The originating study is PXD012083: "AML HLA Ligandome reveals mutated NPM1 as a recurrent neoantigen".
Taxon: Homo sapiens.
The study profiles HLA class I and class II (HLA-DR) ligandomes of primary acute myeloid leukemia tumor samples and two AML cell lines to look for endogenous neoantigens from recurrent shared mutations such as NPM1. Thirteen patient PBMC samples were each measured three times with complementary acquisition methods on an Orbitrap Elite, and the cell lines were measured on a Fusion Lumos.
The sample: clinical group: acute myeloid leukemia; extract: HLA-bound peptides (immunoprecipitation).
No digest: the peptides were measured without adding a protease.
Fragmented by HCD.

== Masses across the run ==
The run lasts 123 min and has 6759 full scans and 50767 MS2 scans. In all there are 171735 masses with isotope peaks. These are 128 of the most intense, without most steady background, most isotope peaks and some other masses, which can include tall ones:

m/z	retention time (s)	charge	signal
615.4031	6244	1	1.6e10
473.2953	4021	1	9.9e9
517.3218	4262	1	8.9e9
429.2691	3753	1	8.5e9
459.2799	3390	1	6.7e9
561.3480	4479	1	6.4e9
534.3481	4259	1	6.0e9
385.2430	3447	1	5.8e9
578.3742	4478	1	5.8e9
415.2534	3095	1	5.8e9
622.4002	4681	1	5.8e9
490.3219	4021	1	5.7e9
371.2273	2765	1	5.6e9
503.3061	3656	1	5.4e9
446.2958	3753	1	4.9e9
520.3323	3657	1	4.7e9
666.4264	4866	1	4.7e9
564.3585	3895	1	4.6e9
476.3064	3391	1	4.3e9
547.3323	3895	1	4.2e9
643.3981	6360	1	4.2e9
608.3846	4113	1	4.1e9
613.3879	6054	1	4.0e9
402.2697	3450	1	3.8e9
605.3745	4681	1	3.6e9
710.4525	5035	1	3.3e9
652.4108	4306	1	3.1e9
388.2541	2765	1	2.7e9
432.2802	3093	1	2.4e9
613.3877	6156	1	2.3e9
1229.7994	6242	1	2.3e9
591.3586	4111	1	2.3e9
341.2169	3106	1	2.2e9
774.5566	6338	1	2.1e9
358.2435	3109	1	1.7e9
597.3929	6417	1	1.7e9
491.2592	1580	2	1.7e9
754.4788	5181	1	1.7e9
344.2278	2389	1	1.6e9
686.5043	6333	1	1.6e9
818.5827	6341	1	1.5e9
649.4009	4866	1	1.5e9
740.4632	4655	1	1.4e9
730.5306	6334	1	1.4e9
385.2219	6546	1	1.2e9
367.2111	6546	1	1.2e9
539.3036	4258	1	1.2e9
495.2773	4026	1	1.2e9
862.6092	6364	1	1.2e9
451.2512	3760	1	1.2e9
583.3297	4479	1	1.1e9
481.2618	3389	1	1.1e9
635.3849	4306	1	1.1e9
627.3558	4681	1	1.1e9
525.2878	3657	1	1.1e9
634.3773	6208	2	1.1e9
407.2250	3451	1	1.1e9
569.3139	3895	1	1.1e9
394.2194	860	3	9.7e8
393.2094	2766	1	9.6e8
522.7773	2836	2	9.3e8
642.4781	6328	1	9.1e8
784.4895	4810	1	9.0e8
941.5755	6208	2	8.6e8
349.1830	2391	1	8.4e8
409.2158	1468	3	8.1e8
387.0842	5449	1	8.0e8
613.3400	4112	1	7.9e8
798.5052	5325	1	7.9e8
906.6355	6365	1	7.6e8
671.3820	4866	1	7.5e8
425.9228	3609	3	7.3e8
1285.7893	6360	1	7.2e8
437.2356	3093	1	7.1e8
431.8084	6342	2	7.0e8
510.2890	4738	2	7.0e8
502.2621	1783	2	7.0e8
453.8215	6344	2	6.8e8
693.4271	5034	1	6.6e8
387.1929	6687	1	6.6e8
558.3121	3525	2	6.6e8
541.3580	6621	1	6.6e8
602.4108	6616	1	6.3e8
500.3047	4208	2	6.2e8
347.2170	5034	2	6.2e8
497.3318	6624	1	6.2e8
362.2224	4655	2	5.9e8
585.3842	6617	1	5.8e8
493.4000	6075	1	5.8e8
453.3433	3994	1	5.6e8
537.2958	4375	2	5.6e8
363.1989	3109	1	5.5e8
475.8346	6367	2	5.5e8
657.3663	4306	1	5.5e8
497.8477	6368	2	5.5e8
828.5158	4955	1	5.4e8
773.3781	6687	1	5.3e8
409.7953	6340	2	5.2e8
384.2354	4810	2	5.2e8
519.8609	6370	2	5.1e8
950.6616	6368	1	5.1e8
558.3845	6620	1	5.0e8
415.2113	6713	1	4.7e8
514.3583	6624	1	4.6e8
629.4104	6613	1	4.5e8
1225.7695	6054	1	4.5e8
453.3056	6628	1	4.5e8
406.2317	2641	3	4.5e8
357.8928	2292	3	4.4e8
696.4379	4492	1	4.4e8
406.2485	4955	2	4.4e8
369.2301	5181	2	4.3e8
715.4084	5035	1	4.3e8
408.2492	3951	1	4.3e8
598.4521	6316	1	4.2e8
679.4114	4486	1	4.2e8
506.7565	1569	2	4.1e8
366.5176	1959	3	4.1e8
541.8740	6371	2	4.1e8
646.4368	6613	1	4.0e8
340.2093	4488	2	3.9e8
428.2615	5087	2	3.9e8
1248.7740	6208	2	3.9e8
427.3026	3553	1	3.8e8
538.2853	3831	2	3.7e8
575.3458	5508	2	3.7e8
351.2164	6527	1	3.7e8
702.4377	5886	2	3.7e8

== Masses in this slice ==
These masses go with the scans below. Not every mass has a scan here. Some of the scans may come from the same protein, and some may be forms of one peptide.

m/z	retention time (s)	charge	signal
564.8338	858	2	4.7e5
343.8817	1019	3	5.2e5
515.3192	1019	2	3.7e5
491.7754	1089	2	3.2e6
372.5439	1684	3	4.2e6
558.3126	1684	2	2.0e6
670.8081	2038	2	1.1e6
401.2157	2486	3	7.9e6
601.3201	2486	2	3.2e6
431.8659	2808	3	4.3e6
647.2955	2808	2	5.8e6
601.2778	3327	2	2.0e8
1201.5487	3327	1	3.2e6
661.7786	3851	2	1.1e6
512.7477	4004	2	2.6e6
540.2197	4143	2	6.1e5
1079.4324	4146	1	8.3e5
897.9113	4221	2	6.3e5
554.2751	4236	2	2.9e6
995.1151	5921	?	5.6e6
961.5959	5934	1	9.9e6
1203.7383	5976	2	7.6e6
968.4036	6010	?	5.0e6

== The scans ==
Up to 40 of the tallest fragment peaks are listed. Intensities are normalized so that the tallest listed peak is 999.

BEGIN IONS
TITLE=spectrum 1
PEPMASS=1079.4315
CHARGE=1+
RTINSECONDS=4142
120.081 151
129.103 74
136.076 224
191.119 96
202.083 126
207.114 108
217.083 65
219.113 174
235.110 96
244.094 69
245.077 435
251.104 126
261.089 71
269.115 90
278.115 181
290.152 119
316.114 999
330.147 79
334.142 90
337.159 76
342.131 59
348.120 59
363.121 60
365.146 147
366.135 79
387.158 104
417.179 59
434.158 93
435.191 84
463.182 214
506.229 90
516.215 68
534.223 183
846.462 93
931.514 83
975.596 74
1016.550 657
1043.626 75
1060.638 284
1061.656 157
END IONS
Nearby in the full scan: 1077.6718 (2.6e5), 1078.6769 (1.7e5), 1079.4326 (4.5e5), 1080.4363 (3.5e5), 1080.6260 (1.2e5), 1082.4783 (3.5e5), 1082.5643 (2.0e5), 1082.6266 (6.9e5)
Marked peaks: 316.114: b3 | 245.077: b2 | 136.076: imm(Y) | 463.182: b4 | 534.223: b5 | 120.081: imm(F) | 365.146: y3-H2O | 251.104: y2-H2O | 290.152: internal AFA | 269.115: y2 | 435.191: a4 | 516.215: b5-H2O | 217.083: a2
Top hit: DEAFAYNSY - 0.99
Source protein: Zinc finger protein 468 (ZNF468, Q5VIY5)

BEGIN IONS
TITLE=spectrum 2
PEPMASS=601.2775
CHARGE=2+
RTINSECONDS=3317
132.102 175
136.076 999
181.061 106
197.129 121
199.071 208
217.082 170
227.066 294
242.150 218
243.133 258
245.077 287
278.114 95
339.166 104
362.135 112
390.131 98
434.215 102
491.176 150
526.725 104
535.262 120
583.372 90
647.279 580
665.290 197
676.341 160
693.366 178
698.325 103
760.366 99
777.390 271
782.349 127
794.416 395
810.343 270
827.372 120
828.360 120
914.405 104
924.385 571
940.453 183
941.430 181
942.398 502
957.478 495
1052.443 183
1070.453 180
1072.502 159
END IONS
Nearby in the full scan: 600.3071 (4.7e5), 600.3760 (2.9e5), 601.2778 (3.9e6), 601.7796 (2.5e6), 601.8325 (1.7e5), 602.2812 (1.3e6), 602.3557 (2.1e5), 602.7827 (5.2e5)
Marked peaks: 136.076: imm(Y) | 647.279: b5-H2O | 924.385: b7-H2O | 942.398: b7 | 957.478: y7 | 794.416: y6 | 227.066: b2-H2O | 245.077: b2 | 777.390: y6-NH3 | 810.343: b6-H2O | 243.133: y2-NH3 | 242.150: y2-H2O | 665.290: b5 | 940.453: y7-NH3 | 1052.443: b8-H2O | 1070.453: b8 | 693.366: y5 | 132.102: y1 | 217.082: a2 | 676.341: y5-NH3 | 1072.502: y8 | 491.176: b4-H2O | 828.360: b6 | 535.262: internal TRYN | 914.405: a7 | 526.725: b8-H2O(2+) | 434.215: internal RYN | 390.131: b3-H2O | 278.114: internal YN
Top hit: EDYTRYNQL - 0.99
Source protein: U3 small nucleolar ribonucleoprotein protein IMP3 (IMP3, Q9NV31)

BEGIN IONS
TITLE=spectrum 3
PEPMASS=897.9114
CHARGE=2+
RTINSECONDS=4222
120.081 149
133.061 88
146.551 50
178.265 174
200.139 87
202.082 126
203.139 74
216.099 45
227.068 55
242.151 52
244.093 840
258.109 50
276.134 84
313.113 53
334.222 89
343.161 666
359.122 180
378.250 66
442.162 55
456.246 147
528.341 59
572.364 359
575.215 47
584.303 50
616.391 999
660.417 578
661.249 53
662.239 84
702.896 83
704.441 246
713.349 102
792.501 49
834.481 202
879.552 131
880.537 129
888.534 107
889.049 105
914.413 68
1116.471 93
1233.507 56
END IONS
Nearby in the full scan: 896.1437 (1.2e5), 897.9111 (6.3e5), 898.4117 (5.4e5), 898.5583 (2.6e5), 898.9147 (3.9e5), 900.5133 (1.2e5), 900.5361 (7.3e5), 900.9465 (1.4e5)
Marked peaks: 244.093: b2 | 343.161: b3 | 120.081: imm(F) | 456.246: b4 | 713.349: b6 | 1116.471: b10 | 203.139: y2 | 914.413: b8 | 227.068: b2-NH3 | 584.303: b5 | 216.099: a2
Top hit: DQVLQENSSDFQSNIA - 0.99
Source protein: Heterogeneous nuclear ribonucleoprotein H (HNRNPH1, P31943)

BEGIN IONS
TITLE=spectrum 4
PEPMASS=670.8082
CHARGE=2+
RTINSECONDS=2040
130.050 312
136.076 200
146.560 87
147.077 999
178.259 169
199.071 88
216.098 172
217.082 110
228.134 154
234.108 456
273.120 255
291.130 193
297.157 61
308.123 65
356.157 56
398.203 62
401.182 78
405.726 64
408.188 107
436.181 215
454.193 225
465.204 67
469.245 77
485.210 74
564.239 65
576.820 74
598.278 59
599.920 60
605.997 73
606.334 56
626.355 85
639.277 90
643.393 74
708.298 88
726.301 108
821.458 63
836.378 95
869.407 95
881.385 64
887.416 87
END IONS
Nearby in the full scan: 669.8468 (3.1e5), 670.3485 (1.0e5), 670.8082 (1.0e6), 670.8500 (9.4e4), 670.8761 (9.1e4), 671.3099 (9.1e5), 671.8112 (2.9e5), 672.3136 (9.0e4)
Marked peaks: 147.077: y1 | 234.108: y2 | 130.050: y1-NH3 | 273.120: y3-H2O | 454.193: y4 | 436.181: y4-H2O | 136.076: imm(Y) | 291.130: y3 | 216.098: y2-H2O | 228.134: b2 | 217.082: y2-NH3 | 726.301: y8 | 869.407: b11-H2O | 639.277: y7 | 708.298: y8-H2O | 887.416: b11 | 469.245: b5-H2O | 308.123: internal YGS | 564.239: y6-H2O | 398.203: b4-H2O | 297.157: b3-H2O | 598.278: b7-NH3
Top hit: LNSTAGASGGAYGSQ - 0.99
Source protein: Heterogeneous nuclear ribonucleoprotein H (HNRNPH1, P31943) (or a close relative)

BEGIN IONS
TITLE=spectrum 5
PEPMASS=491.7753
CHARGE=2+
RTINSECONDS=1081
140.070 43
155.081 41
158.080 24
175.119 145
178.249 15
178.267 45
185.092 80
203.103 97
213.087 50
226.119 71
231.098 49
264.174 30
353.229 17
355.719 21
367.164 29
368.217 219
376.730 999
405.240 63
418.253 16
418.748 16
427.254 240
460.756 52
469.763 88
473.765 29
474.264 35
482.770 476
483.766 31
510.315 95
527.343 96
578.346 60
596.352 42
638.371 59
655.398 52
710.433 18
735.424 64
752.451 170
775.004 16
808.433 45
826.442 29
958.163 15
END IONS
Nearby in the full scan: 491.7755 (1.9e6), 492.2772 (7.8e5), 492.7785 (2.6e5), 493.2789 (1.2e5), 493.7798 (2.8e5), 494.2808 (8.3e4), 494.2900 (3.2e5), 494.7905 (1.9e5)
Marked peaks: 376.730: y7(2+) | 482.770: prec-H2O(2+) | 427.254: y8(2+) | 368.217: y7-NH3(2+) | 752.451: y7 | 175.119: y1 | 203.103: a2 | 527.343: y4 | 510.315: y4-NH3 | 226.119: internal PGA | 735.424: y7-NH3 | 638.371: y6-NH3 | 655.398: y6 | 213.087: b2-H2O | 231.098: b2 | 808.433: b8 | 155.081: internal PG | 264.174: y4(2+) | 367.164: b4-H2O | 353.229: internal PVR | 418.253: y8-H2O(2+)
Top hit: ETPGAPVRR - 0.99
Source protein: Oxysterol-binding protein-related protein 5 (OSBPL5, Q9H0X9)

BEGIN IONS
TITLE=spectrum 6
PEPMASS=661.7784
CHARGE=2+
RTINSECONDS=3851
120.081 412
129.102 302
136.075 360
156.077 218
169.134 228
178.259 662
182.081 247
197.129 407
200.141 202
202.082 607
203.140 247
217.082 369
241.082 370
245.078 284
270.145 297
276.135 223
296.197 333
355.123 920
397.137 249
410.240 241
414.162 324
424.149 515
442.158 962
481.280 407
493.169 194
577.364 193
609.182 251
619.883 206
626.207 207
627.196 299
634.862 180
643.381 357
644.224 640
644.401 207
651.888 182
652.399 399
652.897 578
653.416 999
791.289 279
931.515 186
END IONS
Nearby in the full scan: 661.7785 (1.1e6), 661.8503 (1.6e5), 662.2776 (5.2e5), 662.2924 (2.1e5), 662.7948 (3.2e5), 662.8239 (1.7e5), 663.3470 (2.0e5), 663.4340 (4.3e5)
Relative to scan 3, this peptide measures about 472.27 Da lighter. Recurring here: scan 3's y2. Shifted by that mass: scan 3's b6 to 241.082 (b2 here), b8 to 442.158 (b4 here).
Marked peaks: 442.158: b4 | 355.123: b3 | 644.224: b6 | 424.149: b4-H2O | 120.081: imm(F) | 241.082: b2 | 414.162: a4 | 627.196: b6-NH3 | 791.289: b7 | 203.140: y2 | 626.207: b6-H2O
Top hit: (pyro)-QENSSDFQSNIA - 0.99
Source protein: Heterogeneous nuclear ribonucleoprotein H (HNRNPH1, P31943)

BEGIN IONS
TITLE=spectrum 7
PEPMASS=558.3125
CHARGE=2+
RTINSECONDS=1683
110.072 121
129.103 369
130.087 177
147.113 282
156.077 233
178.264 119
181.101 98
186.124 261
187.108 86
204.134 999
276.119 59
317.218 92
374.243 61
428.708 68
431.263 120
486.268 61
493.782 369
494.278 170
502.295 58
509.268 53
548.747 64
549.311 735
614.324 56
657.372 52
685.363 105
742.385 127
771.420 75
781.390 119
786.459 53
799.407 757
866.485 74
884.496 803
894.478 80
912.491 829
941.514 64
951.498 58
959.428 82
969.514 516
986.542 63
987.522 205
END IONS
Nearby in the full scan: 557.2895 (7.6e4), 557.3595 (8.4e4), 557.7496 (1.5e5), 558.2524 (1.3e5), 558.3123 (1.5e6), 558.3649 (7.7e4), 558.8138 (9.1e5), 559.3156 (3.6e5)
Marked peaks: 204.134: y2 | 912.491: b9 | 884.496: a9 | 799.407: b8 | 549.311: prec-H2O(2+) | 969.514: b10 | 129.103: y1-H2O | 147.113: y1 | 186.124: y2-H2O | 130.087: y1-NH3 | 742.385: b7 | 431.263: y5 | 781.390: b8-H2O | 685.363: b6 | 317.218: y3 | 187.108: y2-NH3 | 894.478: b9-H2O | 941.514: a10 | 486.268: b4 | 374.243: y4 | 502.295: y6 | 951.498: b10-H2O | 614.324: b5 | 786.459: y8 | 657.372: a6
Top hit: ESIRQAGGIGK - 0.99
Source protein: WAS protein family homolog 2 (WASH2P, Q6VEQ5) (or a close relative)

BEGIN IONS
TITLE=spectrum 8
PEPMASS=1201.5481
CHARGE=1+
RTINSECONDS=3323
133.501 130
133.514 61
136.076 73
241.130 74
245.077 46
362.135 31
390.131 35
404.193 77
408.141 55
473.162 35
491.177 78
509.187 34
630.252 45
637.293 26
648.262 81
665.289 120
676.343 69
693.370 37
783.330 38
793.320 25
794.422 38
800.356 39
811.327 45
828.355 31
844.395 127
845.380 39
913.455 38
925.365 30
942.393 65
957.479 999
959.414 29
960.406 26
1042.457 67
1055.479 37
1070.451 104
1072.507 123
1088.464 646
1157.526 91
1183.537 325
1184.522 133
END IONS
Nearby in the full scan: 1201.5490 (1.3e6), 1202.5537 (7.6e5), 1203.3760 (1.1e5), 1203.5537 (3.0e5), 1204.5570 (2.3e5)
Same neutral mass as scan 2, in a different charge state and at about the same time. The peaks in common include scan 2's b5, b6, b7, b8, y5, y6, y7 and y8.
Marked peaks: 957.479: y7 | 1183.537: prec-H2O | 1184.522: prec-NH3 | 1072.507: y8 | 665.289: b5 | 1070.451: b8 | 648.262: b5-NH3 | 491.177: b4-H2O | 136.076: imm(Y) | 676.343: y5-NH3 | 1042.457: a8 | 942.393: b7 | 408.141: b3 | 245.077: b2 | 811.327: b6-NH3 | 800.356: a6 | 794.422: y6 | 1055.479: y8-NH3 | 693.370: y5 | 509.187: b4 | 828.355: b6 | 925.365: b7-NH3 | 637.293: a5
Top hit: EDYTRYNQL - 0.99
Source protein: U3 small nucleolar ribonucleoprotein protein IMP3 (IMP3, Q9NV31)

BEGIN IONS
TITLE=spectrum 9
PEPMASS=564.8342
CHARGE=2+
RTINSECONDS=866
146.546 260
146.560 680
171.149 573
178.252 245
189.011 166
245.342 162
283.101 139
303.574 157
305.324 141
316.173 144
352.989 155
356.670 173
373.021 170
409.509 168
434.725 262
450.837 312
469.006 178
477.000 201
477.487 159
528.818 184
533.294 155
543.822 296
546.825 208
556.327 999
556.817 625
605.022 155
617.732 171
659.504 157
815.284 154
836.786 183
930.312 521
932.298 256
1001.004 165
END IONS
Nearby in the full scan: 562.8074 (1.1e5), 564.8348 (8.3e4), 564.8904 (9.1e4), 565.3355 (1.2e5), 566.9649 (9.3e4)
Marked peaks: no ion series assigned
Top hit: unknown

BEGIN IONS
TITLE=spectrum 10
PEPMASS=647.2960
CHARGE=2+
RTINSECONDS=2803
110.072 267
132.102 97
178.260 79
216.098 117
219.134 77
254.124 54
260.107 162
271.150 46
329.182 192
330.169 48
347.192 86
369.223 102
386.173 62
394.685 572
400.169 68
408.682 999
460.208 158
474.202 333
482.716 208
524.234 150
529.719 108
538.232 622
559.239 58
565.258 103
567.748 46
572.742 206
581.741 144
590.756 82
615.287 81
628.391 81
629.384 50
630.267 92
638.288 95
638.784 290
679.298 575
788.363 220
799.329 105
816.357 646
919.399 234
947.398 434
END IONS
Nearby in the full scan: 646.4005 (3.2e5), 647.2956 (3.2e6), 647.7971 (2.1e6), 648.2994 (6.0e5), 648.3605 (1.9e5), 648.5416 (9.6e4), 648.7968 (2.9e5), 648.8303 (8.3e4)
Marked peaks: 408.682: b6(2+) | 816.357: b6 | 538.232: b8(2+) | 679.298: b5 | 947.398: b7 | 474.202: b7(2+) | 638.784: prec-NH3(2+) | 110.072: imm(H) | 919.399: a7 | 788.363: a6 | 572.742: b9-H2O(2+) | 329.182: y3-H2O | 260.107: internal MQ | 216.098: internal QS | 529.719: b8-NH3(2+) | 799.329: b6-NH3 | 565.258: b4 | 132.102: y1 | 638.288: prec-H2O(2+) | 347.192: y3 | 615.287: y5 | 219.134: y2 | 400.169: b6-NH3(2+) | 254.124: b2-NH3 | 330.169: y3-NH3 | 271.150: b2
Top hit: NRYMNHMQSL - 0.99
Source protein: E3 ubiquitin-protein ligase ARIH1 (ARIH1, Q9Y4X5)

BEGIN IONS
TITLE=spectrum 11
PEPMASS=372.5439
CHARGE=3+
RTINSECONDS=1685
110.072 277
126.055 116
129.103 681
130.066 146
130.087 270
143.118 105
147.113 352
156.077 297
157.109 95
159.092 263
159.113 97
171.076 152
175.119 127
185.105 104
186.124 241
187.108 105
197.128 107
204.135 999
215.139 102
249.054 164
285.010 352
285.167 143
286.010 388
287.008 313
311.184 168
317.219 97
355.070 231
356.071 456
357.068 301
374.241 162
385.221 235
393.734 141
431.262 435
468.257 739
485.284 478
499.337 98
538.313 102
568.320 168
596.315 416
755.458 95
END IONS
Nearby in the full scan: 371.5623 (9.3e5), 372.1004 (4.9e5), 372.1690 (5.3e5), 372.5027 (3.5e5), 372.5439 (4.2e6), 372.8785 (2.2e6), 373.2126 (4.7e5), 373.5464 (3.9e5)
The same neutral mass as scan 7, at another charge and at about the same time. The peaks in common include that scan's y1, y2, y3, y4 and y5.
Marked peaks: 204.135: y2 | 468.257: b4-H2O | 129.103: y1-H2O | 485.284: y10-NH3(2+) | 431.262: y5 | 596.315: b5-H2O | 147.113: y1 | 130.087: y1-NH3 | 186.124: y2-H2O | 385.221: y8-NH3(2+) | 374.241: y4 | 285.167: internal RQ | 393.734: y8(2+) | 187.108: y2-NH3 | 317.219: y3 | 159.113: y3(2+)
Top hit: ESIRQAGGIGK - 0.99
Source protein: WAS protein family homolog 2 (WASH2P, Q6VEQ5) (or a close relative)

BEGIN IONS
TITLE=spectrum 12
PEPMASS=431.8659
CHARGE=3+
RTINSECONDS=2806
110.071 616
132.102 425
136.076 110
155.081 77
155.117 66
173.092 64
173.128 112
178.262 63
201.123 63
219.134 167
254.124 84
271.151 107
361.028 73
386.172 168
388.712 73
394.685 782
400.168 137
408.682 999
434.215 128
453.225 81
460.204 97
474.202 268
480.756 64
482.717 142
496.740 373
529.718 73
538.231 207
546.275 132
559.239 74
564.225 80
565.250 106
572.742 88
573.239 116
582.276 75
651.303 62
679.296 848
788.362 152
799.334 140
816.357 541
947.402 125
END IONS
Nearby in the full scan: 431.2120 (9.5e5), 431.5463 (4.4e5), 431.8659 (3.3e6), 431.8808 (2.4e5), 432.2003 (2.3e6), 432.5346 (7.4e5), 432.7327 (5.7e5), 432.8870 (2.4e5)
Same neutral mass as scan 10, in a different charge state and at about the same time. The peaks in common include scan 10's b5, b6, b6(2+), b7, b7(2+), b8(2+), y1 and y2.
Marked peaks: 408.682: b6(2+) | 679.296: b5 | 110.071: imm(H) | 816.357: b6 | 132.102: y1 | 474.202: b7(2+) | 538.231: b8(2+) | 219.134: y2 | 788.362: a6 | 799.334: b6-NH3 | 400.168: b6-NH3(2+) | 434.215: b3 | 947.402: b7 | 573.239: b9-NH3(2+) | 136.076: imm(Y) | 271.151: b2 | 565.250: b4 | 572.742: b9-H2O(2+) | 254.124: b2-NH3 | 529.718: b8-NH3(2+) | 201.123: y2-H2O | 651.303: a5
Top hit: NRYMNHMQSL - 0.99
Source protein: E3 ubiquitin-protein ligase ARIH1 (ARIH1, Q9Y4X5)

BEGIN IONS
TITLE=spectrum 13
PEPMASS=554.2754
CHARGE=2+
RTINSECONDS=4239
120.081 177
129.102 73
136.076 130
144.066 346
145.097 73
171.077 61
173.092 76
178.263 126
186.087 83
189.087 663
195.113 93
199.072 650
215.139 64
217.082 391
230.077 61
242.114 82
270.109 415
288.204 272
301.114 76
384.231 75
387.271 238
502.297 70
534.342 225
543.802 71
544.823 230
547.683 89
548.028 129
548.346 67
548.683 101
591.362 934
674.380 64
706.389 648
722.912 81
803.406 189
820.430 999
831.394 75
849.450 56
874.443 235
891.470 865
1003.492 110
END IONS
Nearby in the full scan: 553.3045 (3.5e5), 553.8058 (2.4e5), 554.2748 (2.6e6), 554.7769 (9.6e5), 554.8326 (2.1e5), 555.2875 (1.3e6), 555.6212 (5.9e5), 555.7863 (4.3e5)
Marked peaks: 820.430: y7 | 591.362: y5 | 891.470: y8 | 189.087: a2 | 199.072: b2-H2O | 706.389: y6 | 270.109: b3-H2O | 217.082: b2 | 288.204: y2 | 387.271: y3 | 874.443: y8-NH3 | 534.342: y4 | 803.406: y7-NH3 | 120.081: imm(F) | 186.087: internal AN | 173.092: internal TA | 301.114: internal AND | 145.097: internal TA-CO | 230.077: internal ND
Top hit: DTANDGFVRL - 0.99
Source protein: Heterogeneous nuclear ribonucleoprotein H (HNRNPH1, P31943) (or a close relative)

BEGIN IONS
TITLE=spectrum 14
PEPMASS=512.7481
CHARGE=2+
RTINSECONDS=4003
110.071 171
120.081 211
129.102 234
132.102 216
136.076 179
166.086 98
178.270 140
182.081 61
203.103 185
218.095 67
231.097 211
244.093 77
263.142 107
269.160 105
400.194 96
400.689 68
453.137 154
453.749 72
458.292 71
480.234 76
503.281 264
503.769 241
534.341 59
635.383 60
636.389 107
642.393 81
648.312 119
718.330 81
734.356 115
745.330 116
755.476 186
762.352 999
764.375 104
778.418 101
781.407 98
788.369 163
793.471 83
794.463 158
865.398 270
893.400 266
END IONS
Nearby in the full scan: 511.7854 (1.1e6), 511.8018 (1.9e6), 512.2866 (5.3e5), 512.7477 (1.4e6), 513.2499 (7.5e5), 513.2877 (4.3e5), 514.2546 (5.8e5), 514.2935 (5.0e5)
Marked peaks: 762.352: b6 | 865.398: a7 | 893.400: b7 | 132.102: y1 | 120.081: imm(F) | 648.312: b5 | 745.330: b6-NH3 | 734.356: a6 | 263.142: y2 | 764.375: y6-NH3 | 781.407: y6 | 400.194: b3 | 244.093: b2
Top hit: NERFTNML - 0.98
Source protein: Chromatin target of PRMT1 protein (CHTOP, Q9Y3Y2)

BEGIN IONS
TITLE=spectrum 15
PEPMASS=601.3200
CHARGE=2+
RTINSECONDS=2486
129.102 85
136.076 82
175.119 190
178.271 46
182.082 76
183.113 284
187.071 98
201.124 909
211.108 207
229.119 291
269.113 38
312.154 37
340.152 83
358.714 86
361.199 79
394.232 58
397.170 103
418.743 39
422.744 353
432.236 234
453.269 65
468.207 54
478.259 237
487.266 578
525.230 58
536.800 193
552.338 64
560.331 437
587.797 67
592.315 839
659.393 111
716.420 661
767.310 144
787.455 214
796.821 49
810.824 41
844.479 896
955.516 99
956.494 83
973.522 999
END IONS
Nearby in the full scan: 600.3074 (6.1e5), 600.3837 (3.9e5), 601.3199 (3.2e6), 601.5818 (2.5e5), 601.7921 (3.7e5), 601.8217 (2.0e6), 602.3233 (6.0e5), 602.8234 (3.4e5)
Marked peaks: 973.522: y9 | 201.124: a2 | 844.479: y8 | 592.315: prec-H2O(2+) | 716.420: y6 | 487.266: y9(2+) | 560.331: y4 | 422.744: y8(2+) | 229.119: b2 | 478.259: y9-H2O(2+) | 432.236: y3 | 787.455: y7 | 211.108: b2-H2O | 536.800: y10(2+) | 175.119: y1 | 659.393: y5 | 397.170: b4-H2O | 955.516: y9-H2O | 187.071: internal EG | 358.714: y6(2+) | 340.152: b3-H2O | 956.494: y9-NH3 | 361.199: y2 | 394.232: y7(2+) | 525.230: b6-H2O | 468.207: b5-H2O
Top hit: EVEGAGVKAWR - 0.99
Source protein: Arrestin domain-containing protein 1 (ARRDC1, Q8N5I2)

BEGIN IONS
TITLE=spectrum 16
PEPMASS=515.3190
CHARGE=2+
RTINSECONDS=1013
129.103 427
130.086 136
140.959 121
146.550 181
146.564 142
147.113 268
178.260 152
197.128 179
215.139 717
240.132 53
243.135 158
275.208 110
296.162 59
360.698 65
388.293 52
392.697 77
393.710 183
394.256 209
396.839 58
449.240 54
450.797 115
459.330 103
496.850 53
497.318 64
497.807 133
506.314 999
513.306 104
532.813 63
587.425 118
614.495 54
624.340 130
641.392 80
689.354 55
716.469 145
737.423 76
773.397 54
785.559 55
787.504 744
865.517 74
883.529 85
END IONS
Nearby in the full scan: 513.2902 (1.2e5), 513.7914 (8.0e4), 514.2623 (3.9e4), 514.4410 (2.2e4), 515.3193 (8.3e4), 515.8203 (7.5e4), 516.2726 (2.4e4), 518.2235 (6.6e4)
Marked peaks: 506.314: prec-H2O(2+) | 787.504: y7 | 215.139: a2 | 129.103: y1-H2O | 147.113: y1 | 394.256: y7(2+) | 243.135: b2 | 716.469: y6 | 130.086: y1-NH3 | 624.340: b6-H2O | 587.425: y5 | 450.797: y8(2+) | 275.208: y2 | 459.330: y4 | 883.529: b8 | 737.423: b7-H2O | 865.517: b8-H2O | 296.162: b3-H2O | 388.293: y3
Top hit: EIAEKALKK - 0.99
Source protein: Heterogeneous nuclear ribonucleoprotein H (HNRNPH1, P31943) (or a close relative)

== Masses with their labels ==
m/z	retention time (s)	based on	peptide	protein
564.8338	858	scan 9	unknown	-
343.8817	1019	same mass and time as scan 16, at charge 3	EIAEKALKK	HNRNPH1 (or a close relative)
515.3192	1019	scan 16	EIAEKALKK	HNRNPH1 (or a close relative)
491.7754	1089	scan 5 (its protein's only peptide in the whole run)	ETPGAPVRR	OSBPL5 (rests on one peptide)
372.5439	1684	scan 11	ESIRQAGGIGK	WASH2P (or a close relative)
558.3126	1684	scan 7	ESIRQAGGIGK	WASH2P (or a close relative)
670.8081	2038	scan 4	LNSTAGASGGAYGSQ	HNRNPH1 (or a close relative)
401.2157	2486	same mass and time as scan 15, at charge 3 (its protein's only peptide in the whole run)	EVEGAGVKAWR	ARRDC1 (rests on one peptide)
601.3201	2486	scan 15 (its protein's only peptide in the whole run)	EVEGAGVKAWR	ARRDC1 (rests on one peptide)
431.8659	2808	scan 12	NRYMNHMQSL	ARIH1
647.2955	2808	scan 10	NRYMNHMQSL	ARIH1
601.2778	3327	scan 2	EDYTRYNQL	IMP3
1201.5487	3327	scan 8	EDYTRYNQL	IMP3
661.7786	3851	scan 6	(pyro)-QENSSDFQSNIA	HNRNPH1
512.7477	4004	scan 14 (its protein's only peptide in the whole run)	NERFTNML	CHTOP (rests on one peptide)
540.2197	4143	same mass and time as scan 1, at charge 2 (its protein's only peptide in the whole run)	DEAFAYNSY	ZNF468 (rests on one peptide)
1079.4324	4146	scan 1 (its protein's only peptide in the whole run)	DEAFAYNSY	ZNF468 (rests on one peptide)
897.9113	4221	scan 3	DQVLQENSSDFQSNIA	HNRNPH1
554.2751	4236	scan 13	DTANDGFVRL	HNRNPH1 (or a close relative)
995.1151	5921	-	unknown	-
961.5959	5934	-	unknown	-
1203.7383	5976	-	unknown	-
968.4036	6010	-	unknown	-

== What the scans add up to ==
- Scans 3, 4, 6, 13 and 16: 5 peptides of Heterogeneous nuclear ribonucleoprotein H (HNRNPH1, P31943). These scans cover residues 106-115, 163-171, 381-395 and 434-449 of its 449 residues. 3 of the peptides could also come from a close relative.